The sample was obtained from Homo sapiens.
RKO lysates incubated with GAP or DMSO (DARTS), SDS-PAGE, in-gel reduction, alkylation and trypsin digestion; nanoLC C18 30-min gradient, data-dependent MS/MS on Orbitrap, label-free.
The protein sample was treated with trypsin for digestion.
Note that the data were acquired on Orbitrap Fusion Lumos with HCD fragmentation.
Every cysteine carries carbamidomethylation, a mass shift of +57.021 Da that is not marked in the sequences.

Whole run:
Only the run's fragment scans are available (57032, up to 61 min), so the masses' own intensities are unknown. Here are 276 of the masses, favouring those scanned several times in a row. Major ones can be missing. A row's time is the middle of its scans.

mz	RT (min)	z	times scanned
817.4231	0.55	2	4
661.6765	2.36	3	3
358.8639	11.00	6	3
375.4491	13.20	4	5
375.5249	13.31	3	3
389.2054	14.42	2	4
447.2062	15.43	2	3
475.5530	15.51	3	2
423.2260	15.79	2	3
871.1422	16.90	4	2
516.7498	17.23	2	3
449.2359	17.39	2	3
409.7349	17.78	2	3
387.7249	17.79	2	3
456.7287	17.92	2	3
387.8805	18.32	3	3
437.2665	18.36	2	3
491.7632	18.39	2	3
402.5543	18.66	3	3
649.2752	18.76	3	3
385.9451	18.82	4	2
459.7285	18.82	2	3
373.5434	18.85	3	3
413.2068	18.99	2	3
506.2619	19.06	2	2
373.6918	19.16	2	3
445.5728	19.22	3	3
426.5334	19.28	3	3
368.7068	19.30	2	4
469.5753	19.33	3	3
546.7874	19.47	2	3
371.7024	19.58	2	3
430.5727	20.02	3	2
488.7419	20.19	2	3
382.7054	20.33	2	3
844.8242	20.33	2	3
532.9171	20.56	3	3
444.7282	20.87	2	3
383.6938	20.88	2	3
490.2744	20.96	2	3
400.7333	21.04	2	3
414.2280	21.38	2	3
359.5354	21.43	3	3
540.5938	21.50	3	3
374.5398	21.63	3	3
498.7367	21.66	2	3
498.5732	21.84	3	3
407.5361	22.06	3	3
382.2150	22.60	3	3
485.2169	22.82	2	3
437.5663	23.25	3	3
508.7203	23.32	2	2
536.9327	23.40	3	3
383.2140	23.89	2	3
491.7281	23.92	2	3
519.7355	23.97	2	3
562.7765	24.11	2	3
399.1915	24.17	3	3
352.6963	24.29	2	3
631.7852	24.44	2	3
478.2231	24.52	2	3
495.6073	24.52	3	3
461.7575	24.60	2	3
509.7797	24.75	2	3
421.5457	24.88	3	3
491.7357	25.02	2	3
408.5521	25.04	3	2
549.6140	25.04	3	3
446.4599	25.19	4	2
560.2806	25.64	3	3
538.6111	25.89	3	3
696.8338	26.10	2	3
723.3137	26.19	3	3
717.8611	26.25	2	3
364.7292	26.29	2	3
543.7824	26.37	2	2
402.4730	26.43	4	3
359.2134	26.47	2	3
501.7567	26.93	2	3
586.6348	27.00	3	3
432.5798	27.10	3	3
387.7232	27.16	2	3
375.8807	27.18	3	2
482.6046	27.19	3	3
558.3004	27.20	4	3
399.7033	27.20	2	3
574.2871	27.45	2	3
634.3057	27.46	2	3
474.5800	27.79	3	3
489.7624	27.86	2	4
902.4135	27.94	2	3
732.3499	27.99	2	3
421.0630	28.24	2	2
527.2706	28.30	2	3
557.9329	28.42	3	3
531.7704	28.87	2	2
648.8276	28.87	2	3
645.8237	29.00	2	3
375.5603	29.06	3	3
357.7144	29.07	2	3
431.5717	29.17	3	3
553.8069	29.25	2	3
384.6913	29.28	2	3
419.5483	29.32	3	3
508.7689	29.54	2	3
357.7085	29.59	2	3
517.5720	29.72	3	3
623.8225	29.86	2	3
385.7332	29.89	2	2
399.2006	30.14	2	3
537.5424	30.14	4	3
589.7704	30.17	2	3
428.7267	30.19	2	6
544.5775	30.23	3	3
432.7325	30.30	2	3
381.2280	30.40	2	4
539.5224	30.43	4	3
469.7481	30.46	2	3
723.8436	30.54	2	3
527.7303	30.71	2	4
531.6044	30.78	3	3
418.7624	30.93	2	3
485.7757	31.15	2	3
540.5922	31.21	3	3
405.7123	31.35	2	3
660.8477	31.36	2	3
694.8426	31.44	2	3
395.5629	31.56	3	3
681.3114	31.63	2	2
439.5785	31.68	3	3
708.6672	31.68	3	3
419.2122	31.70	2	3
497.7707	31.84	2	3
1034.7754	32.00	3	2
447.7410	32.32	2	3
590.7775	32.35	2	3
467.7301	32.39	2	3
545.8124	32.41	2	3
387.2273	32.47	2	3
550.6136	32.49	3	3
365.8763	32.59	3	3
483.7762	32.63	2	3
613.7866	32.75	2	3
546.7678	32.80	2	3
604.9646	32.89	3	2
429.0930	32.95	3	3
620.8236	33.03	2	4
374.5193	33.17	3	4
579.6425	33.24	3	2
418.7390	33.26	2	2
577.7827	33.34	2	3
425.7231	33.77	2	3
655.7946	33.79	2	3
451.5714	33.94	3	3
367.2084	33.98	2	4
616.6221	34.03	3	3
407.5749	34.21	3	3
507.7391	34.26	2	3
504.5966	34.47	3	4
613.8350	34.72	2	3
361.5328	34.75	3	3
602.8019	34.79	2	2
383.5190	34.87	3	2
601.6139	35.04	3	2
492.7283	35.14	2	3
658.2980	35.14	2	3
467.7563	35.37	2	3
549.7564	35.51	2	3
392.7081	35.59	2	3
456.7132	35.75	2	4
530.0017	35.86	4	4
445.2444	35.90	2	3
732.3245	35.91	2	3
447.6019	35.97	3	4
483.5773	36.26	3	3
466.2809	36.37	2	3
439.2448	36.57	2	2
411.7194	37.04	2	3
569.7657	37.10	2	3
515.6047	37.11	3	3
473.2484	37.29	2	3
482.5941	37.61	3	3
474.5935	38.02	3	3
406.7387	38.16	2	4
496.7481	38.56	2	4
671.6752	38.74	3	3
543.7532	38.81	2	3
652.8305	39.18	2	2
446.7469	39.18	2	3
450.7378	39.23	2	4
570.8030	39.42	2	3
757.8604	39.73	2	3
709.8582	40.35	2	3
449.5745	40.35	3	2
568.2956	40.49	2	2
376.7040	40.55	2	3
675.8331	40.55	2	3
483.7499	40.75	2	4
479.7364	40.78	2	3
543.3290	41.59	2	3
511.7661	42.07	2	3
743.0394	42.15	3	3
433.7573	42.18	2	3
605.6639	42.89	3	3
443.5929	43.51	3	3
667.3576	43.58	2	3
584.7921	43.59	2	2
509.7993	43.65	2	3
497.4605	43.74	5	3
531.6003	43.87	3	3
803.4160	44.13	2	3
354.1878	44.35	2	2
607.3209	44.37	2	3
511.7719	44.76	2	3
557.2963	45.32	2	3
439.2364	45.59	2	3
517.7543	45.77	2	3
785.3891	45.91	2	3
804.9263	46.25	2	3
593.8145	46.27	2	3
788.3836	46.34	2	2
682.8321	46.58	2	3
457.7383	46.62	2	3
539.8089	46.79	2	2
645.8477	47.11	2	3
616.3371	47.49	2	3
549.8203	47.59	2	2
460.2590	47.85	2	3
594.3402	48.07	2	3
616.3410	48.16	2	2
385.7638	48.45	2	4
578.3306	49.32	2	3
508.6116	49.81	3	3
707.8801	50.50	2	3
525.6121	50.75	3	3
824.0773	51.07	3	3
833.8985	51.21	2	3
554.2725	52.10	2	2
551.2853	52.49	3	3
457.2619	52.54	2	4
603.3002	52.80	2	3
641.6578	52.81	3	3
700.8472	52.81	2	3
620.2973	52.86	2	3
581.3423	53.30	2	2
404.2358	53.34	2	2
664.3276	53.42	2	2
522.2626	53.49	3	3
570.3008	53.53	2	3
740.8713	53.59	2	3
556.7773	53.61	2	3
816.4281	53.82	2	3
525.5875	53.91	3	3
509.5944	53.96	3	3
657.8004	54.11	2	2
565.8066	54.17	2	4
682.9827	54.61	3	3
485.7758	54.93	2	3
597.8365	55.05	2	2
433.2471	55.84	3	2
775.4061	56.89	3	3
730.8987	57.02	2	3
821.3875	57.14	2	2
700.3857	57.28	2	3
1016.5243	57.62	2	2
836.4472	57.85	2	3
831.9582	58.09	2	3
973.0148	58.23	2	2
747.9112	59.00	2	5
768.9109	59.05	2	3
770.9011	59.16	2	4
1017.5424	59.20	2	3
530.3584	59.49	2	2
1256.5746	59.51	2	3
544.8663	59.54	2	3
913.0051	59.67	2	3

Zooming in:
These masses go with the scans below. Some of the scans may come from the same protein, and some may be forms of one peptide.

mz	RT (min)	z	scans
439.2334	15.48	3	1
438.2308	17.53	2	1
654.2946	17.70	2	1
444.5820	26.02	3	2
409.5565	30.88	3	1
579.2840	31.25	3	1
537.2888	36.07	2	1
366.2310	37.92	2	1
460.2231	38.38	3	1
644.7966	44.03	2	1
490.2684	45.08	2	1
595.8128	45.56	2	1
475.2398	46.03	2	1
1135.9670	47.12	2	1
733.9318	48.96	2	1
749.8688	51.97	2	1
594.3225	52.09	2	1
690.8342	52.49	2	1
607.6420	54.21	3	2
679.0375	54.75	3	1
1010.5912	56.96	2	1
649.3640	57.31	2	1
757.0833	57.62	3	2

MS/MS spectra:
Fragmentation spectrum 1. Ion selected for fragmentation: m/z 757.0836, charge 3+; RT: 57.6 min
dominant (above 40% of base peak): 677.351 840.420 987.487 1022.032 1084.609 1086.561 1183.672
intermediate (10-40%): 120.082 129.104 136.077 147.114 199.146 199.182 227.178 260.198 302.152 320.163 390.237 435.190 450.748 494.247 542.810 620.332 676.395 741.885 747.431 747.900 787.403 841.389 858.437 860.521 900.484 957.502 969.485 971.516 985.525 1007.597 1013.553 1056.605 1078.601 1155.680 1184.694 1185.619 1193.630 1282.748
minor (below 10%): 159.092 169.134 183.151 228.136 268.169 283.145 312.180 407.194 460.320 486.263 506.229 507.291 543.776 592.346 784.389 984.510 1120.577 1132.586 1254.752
Peptide candidates:
1) IISSDRDLLAVVFYGTEKDK	0.99
Protein: X-ray repair cross-complementing protein 6 (XRCC6, P12956)
Peak annotations: 1084.609 b10; 987.487 y8; 840.420 y7; 677.351 y6; 1183.672 b11; 1022.032 y18^2; 1086.561 y9; 199.182 a2; 136.077 immonium Y; 900.484 b8; 120.082 immonium F; 129.104 y1-H2O; 147.114 y1; 787.403 b7; 1282.748 b12; 302.152 y5-NH3^2; 227.178 b2; 494.247 y8^2; 1155.680 a11; 390.237 y3; 1185.619 y10; 542.810 b10^2; 620.332 y5; 450.748 b8^2; 199.146 internal VV; 969.485 y8-H2O; 1254.752 a12; 543.776 y9^2; 507.291 b9^2; 592.346 b11^2

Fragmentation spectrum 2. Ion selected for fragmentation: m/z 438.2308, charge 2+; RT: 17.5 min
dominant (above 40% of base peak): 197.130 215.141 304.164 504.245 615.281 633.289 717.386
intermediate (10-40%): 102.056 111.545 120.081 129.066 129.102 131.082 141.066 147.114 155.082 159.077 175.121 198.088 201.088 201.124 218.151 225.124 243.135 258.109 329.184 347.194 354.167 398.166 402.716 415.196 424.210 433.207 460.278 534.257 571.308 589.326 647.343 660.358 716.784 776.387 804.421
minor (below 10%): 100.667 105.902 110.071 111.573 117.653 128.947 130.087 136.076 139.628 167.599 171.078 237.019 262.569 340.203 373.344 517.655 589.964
Peptide candidates:
1) ASGAQ[+0.9840]LEAK	0.99
Protein: Voltage-gated monoatomic cation channel TMEM109 (TMEM109, Q9BVC6)
Peak annotations: 717.386 y7; 589.326 y5; 131.082 a2; 218.151 y2; 804.421 y8; 159.077 b2; 198.088 b3-H2O; 660.358 y6; 129.102 y1-H2O; 258.109 internal GAQ[+0.9840]; 102.056 immonium E; 147.114 y1; 201.124 y2-NH3; 329.184 y3-H2O; 460.278 y4; 571.308 y5-H2O; 347.194 y3; 141.066 b2-H2O; 398.166 b5-H2O; 402.716 y8^2; 130.087 y1-NH3

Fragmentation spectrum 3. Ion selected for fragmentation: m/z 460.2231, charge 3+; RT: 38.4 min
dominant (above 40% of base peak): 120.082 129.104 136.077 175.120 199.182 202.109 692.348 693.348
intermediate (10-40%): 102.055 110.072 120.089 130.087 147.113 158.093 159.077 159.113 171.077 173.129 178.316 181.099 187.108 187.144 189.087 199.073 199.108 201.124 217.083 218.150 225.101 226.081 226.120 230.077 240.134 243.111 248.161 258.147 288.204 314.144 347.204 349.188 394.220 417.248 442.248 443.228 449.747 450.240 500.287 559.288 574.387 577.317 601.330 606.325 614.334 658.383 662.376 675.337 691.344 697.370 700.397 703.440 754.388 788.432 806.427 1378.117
Peptide candidates: not identified

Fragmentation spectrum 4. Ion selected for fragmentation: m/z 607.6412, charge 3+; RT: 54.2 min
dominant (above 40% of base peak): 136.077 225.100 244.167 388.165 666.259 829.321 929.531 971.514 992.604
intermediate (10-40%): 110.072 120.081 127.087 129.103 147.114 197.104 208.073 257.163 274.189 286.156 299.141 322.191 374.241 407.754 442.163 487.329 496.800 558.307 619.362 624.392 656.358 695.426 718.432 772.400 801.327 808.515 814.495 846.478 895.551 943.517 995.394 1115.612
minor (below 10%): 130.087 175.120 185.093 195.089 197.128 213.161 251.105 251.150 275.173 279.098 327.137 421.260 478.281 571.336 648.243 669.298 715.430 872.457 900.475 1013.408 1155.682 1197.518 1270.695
Peptide candidates:
1) SHYYDYPSIAHLVQK	0.99
Protein: Integrin beta-1 (ITGB1, P05556)
Peak annotations: 225.100 b2; 136.077 immonium Y; 666.259 b5; 829.321 b6; 388.165 b3; 244.167 y4^2; 992.604 y9; 695.426 y6; 442.163 internal YYD; 895.551 y8; 129.103 y1-H2O; 496.800 y9^2; 147.114 y1; 624.392 y5; 322.191 internal IAH; 487.329 y4; 299.141 internal YY-CO; 995.394 b8-H2O; 110.072 immonium H; 801.327 a6; 197.104 a2; 619.362 internal PSIAHL; 374.241 y3; 808.515 y7; 257.163 y2-H2O; 421.260 internal AHLV; 1013.408 b8; 130.087 y1-NH3; 279.098 internal YD; 213.161 internal LV; 1270.695 y11; 251.105 internal YD-CO; 478.281 internal HLVQ; 275.173 y2; 327.137 internal YY; 1197.518 b10; 648.243 b5-H2O; 251.150 internal HL; 185.093 internal PS

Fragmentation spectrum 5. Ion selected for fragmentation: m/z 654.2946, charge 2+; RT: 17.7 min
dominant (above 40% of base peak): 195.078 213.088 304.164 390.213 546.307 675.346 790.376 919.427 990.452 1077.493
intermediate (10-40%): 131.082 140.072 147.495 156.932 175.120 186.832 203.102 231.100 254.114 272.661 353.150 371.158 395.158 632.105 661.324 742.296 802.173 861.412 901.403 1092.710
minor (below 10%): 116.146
Peptide candidates:
1) ETSAEDEGVSQR	0.99
Protein: Chloride intracellular channel protein 1 (CLIC1, O00299)
Peak annotations: 790.376 y7; 990.452 y9; 919.427 y8; 546.307 y5; 1077.493 y10; 213.088 b2-H2O; 675.346 y6; 390.213 y3; 901.403 y8-H2O; 175.120 y1; 203.102 a2; 371.158 b4-H2O; 231.100 b2

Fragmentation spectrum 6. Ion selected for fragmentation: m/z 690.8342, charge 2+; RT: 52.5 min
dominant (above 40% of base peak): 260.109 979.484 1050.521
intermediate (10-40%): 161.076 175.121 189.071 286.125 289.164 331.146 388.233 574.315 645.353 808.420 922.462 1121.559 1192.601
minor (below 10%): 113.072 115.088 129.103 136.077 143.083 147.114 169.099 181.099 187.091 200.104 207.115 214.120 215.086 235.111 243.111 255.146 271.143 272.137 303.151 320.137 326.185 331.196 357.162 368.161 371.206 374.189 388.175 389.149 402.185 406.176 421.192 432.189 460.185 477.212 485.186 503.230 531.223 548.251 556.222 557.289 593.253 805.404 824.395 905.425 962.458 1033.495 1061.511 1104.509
Peptide candidates:
1) GMAAAGNYAWVNR	0.99
Protein: RNA-splicing ligase RtcB homolog (RTCB, Q9Y3I0)
Peak annotations: 979.484 y8; 1050.521 y9; 260.109 b3; 189.071 b2; 645.353 y5; 1121.559 y10; 808.420 y6; 574.315 y4; 922.462 y7; 1192.601 y11; 161.076 a2; 388.233 y3; 331.146 b4; 289.164 y2; 175.121 y1; 962.458 y8-NH3; 136.077 immonium Y; 303.151 a4; 207.115 internal YA-CO; 143.083 internal AA; 1033.495 y9-NH3; 406.176 internal AGNY; 235.111 internal YA; 271.143 internal AAAG; 557.289 y4-NH3; 272.137 y2-NH3; 200.104 internal AAG; 115.088 internal AA-CO; 371.206 y3-NH3; 402.185 b5; 556.222 b7-NH3; 421.192 internal YAW; 243.111 internal AGN; 214.120 internal VN; 374.189 a5

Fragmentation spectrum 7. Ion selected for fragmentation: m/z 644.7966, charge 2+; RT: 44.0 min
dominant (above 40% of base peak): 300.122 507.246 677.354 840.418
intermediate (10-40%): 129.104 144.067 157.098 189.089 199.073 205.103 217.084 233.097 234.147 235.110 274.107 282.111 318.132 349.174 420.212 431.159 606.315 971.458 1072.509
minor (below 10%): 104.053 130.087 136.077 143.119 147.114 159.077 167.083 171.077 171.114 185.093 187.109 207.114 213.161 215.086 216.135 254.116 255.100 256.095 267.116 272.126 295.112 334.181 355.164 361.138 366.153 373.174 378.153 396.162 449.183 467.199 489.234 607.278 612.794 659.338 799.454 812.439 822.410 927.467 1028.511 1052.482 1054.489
Peptide candidates:
1) DTTMYAVSADSK	0.99
Protein: Mitochondrial-processing peptidase subunit alpha (PMPCA, Q10713)
Peak annotations: 840.418 y8; 300.122 b3-H2O; 677.354 y7; 507.246 y5; 606.315 y6; 234.147 y2; 971.458 y9; 199.073 b2-H2O; 349.174 y3; 189.089 a2; 318.132 b3; 205.103 internal TM-CO; 420.212 y4; 1072.509 y10; 431.159 b4-H2O; 233.097 internal TM; 129.104 y1-H2O; 217.084 b2; 274.107 internal SAD; 235.110 internal YA; 136.077 immonium Y; 147.114 y1; 822.410 y8-H2O; 373.174 internal VSAD; 659.338 y7-H2O; 171.114 internal AV; 489.234 y5-H2O; 366.153 internal MYA; 256.095 internal SAD-H2O; 216.135 y2-H2O; 396.162 internal TMY; 1054.489 y10-H2O; 215.086 internal TM-H2O; 378.153 internal TMY-H2O; 334.181 internal YAV; 159.077 internal SA; 467.199 internal TMYA; 104.053 immonium M; 187.109 internal VS; 143.119 internal AV-CO; 130.087 y1-NH3; 295.112 internal MY; 361.138 internal SADS; 207.114 internal YA-CO

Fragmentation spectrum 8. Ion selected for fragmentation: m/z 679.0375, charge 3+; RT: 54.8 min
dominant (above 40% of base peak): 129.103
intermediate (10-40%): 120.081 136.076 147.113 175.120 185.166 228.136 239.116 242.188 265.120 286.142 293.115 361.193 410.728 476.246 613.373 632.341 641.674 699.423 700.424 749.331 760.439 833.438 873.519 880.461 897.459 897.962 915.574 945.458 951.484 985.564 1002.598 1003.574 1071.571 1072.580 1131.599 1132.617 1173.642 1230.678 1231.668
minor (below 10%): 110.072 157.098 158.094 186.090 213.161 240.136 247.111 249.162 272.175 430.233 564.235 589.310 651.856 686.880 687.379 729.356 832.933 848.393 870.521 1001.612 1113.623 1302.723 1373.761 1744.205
Peptide candidates:
1) LKEYEAAVEQ[+0.9840]LKSEQIR	0.95
Protein: ATPase family AAA domain-containing protein 3A (ATAD3A, Q9NVI7) (or a close relative)
Peak annotations: 632.341 y5; 760.439 y6; 1131.599 y9; 897.962 y15^2+i; 833.438 y14^2+i; 136.076 immonium Y; 242.188 b2; 175.120 y1; 1230.678 y10; 897.459 y15^2; 873.519 y7; 832.933 y14^2; 687.379 y12^2+i; 686.880 y12^2; 158.094 y1-NH3

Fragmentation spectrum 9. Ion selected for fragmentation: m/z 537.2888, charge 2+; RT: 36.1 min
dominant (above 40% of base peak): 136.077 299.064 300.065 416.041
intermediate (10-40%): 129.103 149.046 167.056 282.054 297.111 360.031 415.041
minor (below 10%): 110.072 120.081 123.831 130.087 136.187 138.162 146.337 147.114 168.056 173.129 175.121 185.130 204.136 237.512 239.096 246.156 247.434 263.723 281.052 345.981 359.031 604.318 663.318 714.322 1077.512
Peptide candidates: unknown

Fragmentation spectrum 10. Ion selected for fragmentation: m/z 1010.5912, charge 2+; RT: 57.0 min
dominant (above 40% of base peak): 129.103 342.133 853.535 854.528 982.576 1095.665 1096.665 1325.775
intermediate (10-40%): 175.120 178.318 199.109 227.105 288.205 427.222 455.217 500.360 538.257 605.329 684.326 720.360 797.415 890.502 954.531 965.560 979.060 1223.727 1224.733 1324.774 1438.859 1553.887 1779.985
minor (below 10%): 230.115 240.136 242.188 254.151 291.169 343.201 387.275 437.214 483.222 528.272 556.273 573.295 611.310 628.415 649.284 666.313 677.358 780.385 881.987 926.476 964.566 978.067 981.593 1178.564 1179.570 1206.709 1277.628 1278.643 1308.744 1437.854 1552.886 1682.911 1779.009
Peptide candidates:
1) LKPEDITQIQ[+0.9840]PQQLVLR	0.45
2) LKPEDITQIQPQ[+0.9840]QLVLR	0.40
3) anything else	0.15
Protein: Integrin beta-1 (ITGB1, P05556)
Peak annotations under the best match: 342.133 internal PED; 982.576 y8; 853.535 y7; 1096.665 y9+i; 1095.665 y9; 1324.774 y11; 1224.733 y10+i; 455.217 internal PEDI; 1223.727 y10; 684.326 internal PEDITQ; 175.120 y1; 288.205 y2; 965.560 y8-NH3; 500.360 y4; 483.222 internal Q[+0.9840]PQQ; 242.188 b2; 1206.709 y10-NH3; 387.275 y3; 1552.886 y13; 1437.854 y12; 628.415 y5; 343.201 internal ITQ

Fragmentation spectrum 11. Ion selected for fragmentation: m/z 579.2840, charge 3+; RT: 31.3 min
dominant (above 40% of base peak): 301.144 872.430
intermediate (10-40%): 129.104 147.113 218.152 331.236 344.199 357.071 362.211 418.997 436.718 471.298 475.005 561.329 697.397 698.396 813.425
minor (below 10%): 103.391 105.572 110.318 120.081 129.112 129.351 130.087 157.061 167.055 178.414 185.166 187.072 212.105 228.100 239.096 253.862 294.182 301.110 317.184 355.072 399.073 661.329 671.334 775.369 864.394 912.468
Peptide candidates: unknown

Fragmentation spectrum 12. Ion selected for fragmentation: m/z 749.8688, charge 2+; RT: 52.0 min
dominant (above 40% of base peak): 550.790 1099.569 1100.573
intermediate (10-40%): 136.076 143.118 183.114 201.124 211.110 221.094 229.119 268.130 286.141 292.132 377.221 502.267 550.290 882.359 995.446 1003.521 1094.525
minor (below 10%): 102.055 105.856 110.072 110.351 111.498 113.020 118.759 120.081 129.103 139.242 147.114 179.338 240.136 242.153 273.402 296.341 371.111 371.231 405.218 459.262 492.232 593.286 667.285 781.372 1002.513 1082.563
Peptide candidates:
1) YGALVICETSEQ[+0.9840]K	0.95
Protein: Elongation factor Ts, mitochondrial (TSFM, P43897)
Peak annotations: 292.132 b3; 995.446 y8; 882.359 y7; 1094.525 b10; 221.094 b2; 136.076 immonium Y; 377.221 a4; 129.103 y1-H2O; 405.218 b4; 593.286 y5; 242.153 internal GAL; 492.232 y4; 147.114 y1; 102.055 immonium E

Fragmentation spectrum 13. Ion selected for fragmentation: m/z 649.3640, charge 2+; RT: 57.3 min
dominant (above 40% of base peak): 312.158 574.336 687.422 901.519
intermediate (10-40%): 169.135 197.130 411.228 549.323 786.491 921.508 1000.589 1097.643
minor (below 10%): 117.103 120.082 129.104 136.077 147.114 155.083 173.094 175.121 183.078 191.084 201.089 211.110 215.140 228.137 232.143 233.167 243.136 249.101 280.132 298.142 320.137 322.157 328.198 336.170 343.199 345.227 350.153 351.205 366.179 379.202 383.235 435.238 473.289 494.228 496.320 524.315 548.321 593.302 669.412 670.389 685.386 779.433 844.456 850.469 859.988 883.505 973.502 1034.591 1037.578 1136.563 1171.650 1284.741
Peptide candidates:
1) EAPVDVLTQIGR	0.99
Protein: Voltage-gated monoatomic cation channel TMEM109 (TMEM109, Q9BVC6)
Peak annotations: 901.519 y8; 687.422 y6; 312.158 internal PVD; 574.336 y5; 169.135 internal PV-CO; 786.491 y7; 1000.589 y9; 549.323 y10^2; 1097.643 y10; 411.228 internal PVDV; 197.130 internal PV; 494.228 b5-H2O; 473.289 y4; 232.143 y2; 173.094 a2; 345.227 y3; 280.132 b3-H2O; 175.121 y1; 201.089 b2; 524.315 internal PVDVL; 298.142 b3; 883.505 y8-H2O; 215.140 internal LT; 593.302 b6-H2O; 183.078 b2-H2O; 343.199 internal LTQ; 379.202 b4-H2O; 328.198 y3-NH3; 669.412 y6-H2O; 670.389 y6-NH3

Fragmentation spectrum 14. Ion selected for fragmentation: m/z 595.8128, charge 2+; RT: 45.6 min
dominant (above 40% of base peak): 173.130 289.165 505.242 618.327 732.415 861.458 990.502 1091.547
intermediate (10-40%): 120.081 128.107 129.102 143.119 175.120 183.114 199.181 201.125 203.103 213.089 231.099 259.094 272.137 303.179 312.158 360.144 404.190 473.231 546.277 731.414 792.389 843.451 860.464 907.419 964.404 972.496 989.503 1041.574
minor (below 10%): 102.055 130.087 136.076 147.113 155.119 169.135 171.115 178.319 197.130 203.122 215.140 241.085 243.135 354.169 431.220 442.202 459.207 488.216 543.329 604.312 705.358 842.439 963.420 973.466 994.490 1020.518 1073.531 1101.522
Peptide candidates:
1) GIIDSTVSDQR	0.90
Protein: Plasma membrane calcium-transporting ATPase 1 (ATP2B1, P20020)
Peak annotations: 505.242 y4; 907.419 y8; 792.389 y7; 175.120 y1; 303.179 y2; 143.119 a2; 488.216 y4-NH3; 1020.518 y9; 705.358 y6; 171.115 b2; 604.312 y5
Likely co-fragmented peptide: VTEELLTDNR (2+, m/z 595.31): 201.125 b2; 289.165 y2; 404.190 y3; 618.327 y5; 731.414 y6; 989.503 y8

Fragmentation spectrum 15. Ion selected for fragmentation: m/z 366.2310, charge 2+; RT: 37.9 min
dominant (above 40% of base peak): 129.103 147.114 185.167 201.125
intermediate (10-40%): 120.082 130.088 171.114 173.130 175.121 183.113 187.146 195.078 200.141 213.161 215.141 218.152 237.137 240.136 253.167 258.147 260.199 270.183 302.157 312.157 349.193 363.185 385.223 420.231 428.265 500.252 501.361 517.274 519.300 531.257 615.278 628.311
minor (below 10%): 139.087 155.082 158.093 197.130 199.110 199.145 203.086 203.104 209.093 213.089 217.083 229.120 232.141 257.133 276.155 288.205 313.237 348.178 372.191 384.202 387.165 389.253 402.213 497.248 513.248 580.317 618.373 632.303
Peptide candidates:
1) IVVAMAK	0.95
Protein: Enoyl-CoA hydratase, mitochondrial (ECHS1, P30084)
Peak annotations: 129.103 y1-H2O; 201.125 y2-NH3; 147.114 y1; 185.167 a2; 130.088 y1-NH3; 218.152 y2; 519.300 y5; 349.193 y3; 420.231 y4; 270.183 internal VVA; 302.157 internal VAM; 213.161 b2; 200.141 y2-H2O; 618.373 y6

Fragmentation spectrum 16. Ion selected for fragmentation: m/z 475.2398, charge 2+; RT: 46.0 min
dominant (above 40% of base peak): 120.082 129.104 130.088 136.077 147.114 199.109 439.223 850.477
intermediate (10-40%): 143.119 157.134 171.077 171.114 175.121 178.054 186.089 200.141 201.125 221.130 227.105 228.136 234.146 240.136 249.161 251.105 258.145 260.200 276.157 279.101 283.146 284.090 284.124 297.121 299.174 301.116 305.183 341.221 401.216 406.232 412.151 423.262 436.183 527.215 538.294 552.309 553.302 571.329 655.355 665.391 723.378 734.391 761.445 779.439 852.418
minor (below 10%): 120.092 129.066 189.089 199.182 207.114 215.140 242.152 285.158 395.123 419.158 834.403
Peptide candidates:
1) PEGQDYLK	0.99
Protein: RNA-splicing ligase RtcB homolog (RTCB, Q9Y3I0)
Peak annotations: 136.077 immonium Y; 129.104 y1-H2O; 147.114 y1; 130.088 y1-NH3; 199.109 a2; 260.200 y2; 301.116 internal GQD; 227.105 b2; 527.215 b5; 852.418 y7; 723.378 y6; 423.262 y3; 538.294 y4; 284.124 b3; 834.403 y7-H2O

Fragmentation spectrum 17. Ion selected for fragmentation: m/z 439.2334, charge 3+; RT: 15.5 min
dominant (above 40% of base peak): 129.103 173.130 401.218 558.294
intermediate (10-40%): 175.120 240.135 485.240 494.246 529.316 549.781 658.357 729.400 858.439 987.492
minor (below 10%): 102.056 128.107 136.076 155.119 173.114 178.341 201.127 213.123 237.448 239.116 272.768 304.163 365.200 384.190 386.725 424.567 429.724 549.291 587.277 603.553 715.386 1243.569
Peptide candidates:
1) TVKEEAEKPER	0.90
Protein: Glucosidase 2 subunit beta (PRKCSH, P14314)
Peak annotations: 173.130 a2; 558.294 y9^2; 401.218 y3; 987.492 y8; 858.439 y7; 529.316 y4; 729.400 y6; 658.357 y5; 175.120 y1; 494.246 y8^2; 549.781 y9-NH3^2; 485.240 y8-H2O^2; 429.724 y7^2; 365.200 y6^2; 384.190 y3-NH3; 201.127 b2; 549.291 y9-H2O^2; 304.163 y2; 102.056 immonium E

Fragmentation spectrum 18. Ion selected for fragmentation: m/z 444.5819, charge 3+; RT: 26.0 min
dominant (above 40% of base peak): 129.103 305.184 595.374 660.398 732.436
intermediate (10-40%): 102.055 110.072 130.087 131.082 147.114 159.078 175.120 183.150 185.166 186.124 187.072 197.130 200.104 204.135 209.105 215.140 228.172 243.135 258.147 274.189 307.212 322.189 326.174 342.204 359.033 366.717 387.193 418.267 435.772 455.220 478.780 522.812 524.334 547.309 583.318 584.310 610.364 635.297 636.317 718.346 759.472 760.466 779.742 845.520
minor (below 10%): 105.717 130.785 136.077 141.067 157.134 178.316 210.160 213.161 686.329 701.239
Peptide candidates:
1) TGEAQIHAHLVR	0.99
Protein: GDP-fucose protein O-fucosyltransferase 1 (POFUT1, Q9H488)
Peak annotations: 732.436 y6; 595.374 y5; 524.334 y4; 175.120 y1; 522.812 y9^2; 366.717 y6^2; 845.520 y7; 159.078 b2; 110.072 immonium H; 131.082 a2; 478.780 y8-NH3^2; 274.189 y2; 322.189 internal IHA; 102.055 immonium E; 141.067 b2-H2O

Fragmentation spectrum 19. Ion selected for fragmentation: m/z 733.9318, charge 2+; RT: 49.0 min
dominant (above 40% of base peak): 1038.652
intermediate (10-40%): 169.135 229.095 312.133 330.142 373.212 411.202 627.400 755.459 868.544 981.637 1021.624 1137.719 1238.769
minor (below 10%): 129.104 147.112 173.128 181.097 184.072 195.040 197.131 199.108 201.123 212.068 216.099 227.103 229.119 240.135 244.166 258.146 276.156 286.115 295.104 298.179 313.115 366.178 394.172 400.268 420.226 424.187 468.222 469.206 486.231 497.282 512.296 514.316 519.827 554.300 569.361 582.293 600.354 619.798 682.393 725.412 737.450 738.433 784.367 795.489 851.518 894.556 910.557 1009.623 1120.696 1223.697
Peptide candidates:
1) NNTVGLIQLNRPK	0.99
Protein: Enoyl-CoA hydratase, mitochondrial (ECHS1, P30084)
Peak annotations: 1038.652 y9; 868.544 y7; 229.095 b2; 1137.719 y10; 755.459 y6; 312.133 b3-H2O; 627.400 y5; 1238.769 y11; 330.142 b3; 1021.624 y9-NH3; 981.637 y8; 411.202 b4-H2O; 514.316 y4; 212.068 b2-NH3; 738.433 y6-NH3; 129.104 y1-H2O; 201.123 internal TV; 244.166 y2; 569.361 y10^2; 725.412 precursor-NH3^2; 851.518 y7-NH3; 313.115 b3-NH3; 519.827 y9^2; 147.112 y1; 582.293 b6-NH3; 1223.697 b11; 469.206 b5-NH3; 258.146 internal TVG; 400.268 y3; 1120.696 y10-NH3; 216.099 internal NT; 497.282 y4-NH3; 486.231 b5; 468.222 b5-H2O; 512.296 internal QLNR; 240.135 internal TVG-H2O

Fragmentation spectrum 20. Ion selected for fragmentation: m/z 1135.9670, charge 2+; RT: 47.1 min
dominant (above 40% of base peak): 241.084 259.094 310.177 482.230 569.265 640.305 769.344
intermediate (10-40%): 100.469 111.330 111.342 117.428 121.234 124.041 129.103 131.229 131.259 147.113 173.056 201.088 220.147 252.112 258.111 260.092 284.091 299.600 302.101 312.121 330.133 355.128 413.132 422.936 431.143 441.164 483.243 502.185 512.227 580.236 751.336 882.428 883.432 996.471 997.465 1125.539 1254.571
Peptide candidates:
1) GDEEAEEEQEENLEASGDYK	0.99
Protein: X-ray repair cross-complementing protein 6 (XRCC6, P12956)
Peak annotations: 310.177 y2; 640.305 y6; 569.265 y5; 259.094 internal EE; 769.344 y7; 241.084 internal EE-H2O; 482.230 y4; 302.101 b3; 312.121 internal EEA-H2O; 173.056 b2; 413.132 b4-H2O; 201.088 internal EA; 1254.571 y11; 147.113 y1; 431.143 b4; 330.133 internal EEA; 883.432 y8+i; 260.092 internal SGD; 882.428 y8; 258.111 internal EQ; 751.336 y7-H2O; 996.471 y9; 502.185 b5; 284.091 b3-H2O; 129.103 y1-H2O

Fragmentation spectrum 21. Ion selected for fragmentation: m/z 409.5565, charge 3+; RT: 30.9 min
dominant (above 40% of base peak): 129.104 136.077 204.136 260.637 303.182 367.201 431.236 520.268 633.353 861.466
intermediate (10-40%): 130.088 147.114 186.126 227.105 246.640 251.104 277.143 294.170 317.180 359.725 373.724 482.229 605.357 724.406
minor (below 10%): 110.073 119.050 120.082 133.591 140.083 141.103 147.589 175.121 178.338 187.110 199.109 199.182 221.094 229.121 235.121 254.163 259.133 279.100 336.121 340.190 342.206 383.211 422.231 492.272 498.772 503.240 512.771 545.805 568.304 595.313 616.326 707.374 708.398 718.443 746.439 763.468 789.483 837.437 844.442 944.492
Peptide candidates:
1) FFADLLD[-18.0106]YIK	0.85
2) anything else	0.15
Protein: Hypoxanthine-guanine phosphoribosyltransferase (HPRT1, P00492)
Peak annotations: 431.236 y7^2; 861.466 y7; 633.353 y5; 136.077 immonium Y; 520.268 y4; 260.637 y4^2; 317.180 y5^2; 130.088 y1-NH3; 147.114 y1; 373.724 y6^2; 746.439 y6; 503.240 y4-NH3; 616.326 y5-NH3; 422.231 y7-H2O^2; 844.442 y7-NH3; 707.374 b6; 120.082 immonium F

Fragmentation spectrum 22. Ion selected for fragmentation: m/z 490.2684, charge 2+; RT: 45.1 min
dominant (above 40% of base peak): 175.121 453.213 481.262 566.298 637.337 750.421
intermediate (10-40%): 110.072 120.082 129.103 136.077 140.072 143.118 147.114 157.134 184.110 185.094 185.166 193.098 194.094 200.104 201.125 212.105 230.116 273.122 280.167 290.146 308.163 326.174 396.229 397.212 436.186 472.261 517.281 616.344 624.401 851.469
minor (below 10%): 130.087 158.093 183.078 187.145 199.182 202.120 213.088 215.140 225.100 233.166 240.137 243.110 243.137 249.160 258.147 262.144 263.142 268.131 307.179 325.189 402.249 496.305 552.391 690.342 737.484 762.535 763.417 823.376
Peptide candidates:
1) QTLAIYDR	0.99
Protein: Large ribosomal subunit protein mL45 (MRPL45, Q9BRJ2)
Peak annotations: 637.337 y5; 750.421 y6; 566.298 y4; 453.213 y3; 175.121 y1; 481.262 precursor-H2O^2; 136.077 immonium Y; 212.105 b2-H2O; 326.174 b3-NH3; 230.116 b2; 851.469 y7; 436.186 y3-NH3; 396.229 b4-H2O; 397.212 b4-NH3; 290.146 y2; 273.122 y2-NH3; 325.189 b3-H2O; 202.120 a2; 158.093 y1-NH3; 215.140 internal TL; 213.088 b2-NH3; 187.145 internal TL-CO

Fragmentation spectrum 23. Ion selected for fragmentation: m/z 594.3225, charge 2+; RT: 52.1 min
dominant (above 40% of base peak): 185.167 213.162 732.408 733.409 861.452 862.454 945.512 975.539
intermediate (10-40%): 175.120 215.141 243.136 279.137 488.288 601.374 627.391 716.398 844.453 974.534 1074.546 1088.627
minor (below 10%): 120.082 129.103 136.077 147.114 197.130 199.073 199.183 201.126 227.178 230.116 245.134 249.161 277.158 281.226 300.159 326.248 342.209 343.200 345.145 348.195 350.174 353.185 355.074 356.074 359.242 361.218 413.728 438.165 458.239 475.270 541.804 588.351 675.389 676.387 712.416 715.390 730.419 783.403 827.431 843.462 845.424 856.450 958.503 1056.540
Peptide candidates:
1) IETQDIQ[+0.9840]ALR	0.99
Protein: NAD-dependent malic enzyme, mitochondrial (ME2, P23368)
Peak annotations: 945.512 y8; 215.141 a2; 716.398 y6; 243.136 b2; 844.453 y7; 601.374 y5; 1074.546 y9; 175.120 y1; 488.288 y4; 359.242 y3; 1056.540 y9-H2O; 827.431 y7-NH3; 413.728 y7-H2O^2; 345.145 internal TQD; 342.209 y3-NH3

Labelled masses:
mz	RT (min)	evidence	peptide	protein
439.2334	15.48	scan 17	TVKEEAEKPER	PRKCSH
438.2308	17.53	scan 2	ASGAQ[+0.9840]LEAK	TMEM109
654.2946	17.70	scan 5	ETSAEDEGVSQR	CLIC1
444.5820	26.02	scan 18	TGEAQIHAHLVR	POFUT1
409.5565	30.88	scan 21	FFADLLD[-18.0106]YIK	HPRT1
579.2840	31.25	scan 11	not assigned	-
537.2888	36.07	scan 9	not assigned	-
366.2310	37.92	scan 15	IVVAMAK	ECHS1
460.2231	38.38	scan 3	not assigned	-
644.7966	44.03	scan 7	DTTMYAVSADSK	PMPCA
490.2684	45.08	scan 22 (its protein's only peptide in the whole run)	QTLAIYDR	MRPL45 (rests on one peptide)
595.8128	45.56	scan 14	GIIDSTVSDQR	ATP2B1
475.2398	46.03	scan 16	PEGQDYLK	RTCB
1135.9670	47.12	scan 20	GDEEAEEEQEENLEASGDYK	XRCC6
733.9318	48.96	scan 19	NNTVGLIQLNRPK	ECHS1
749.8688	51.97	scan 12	YGALVICETSEQ[+0.9840]K	TSFM
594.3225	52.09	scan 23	IETQDIQ[+0.9840]ALR	ME2
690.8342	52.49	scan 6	GMAAAGNYAWVNR	RTCB
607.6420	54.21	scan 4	SHYYDYPSIAHLVQK	ITGB1
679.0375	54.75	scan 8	LKEYEAAVEQ[+0.9840]LKSEQIR	ATAD3A (or a close relative)
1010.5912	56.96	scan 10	LKPEDITQIQ[+0.9840]PQQLVLR (site uncertain)	ITGB1
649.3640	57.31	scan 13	EAPVDVLTQIGR	TMEM109
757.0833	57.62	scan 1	IISSDRDLLAVVFYGTEKDK	XRCC6

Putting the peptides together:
- Scans 1 and 20: 2 peptides of X-ray repair cross-complementing protein 6 (XRCC6, P12956). These scans cover residues 12-31 and 75-94 of its 609 residues.
- Scans 2 and 13: 2 peptides of Voltage-gated monoatomic cation channel TMEM109 (TMEM109, Q9BVC6). These scans cover residues 48-59 and 207-215 of its 243 residues.
- Scans 4 and 10: 2 peptides of Integrin beta-1 (ITGB1, P05556). These scans cover residues 106-122 and 311-325 of its 798 residues.
- Scans 6 and 16: 2 peptides of RNA-splicing ligase RtcB homolog (RTCB, Q9Y3I0). These scans cover residues 301-321 of its 505 residues.
- Scans 15 and 19: 2 peptides of Enoyl-CoA hydratase, mitochondrial (ECHS1, P30084). These scans cover residues 44-56 and 235-241 of its 290 residues.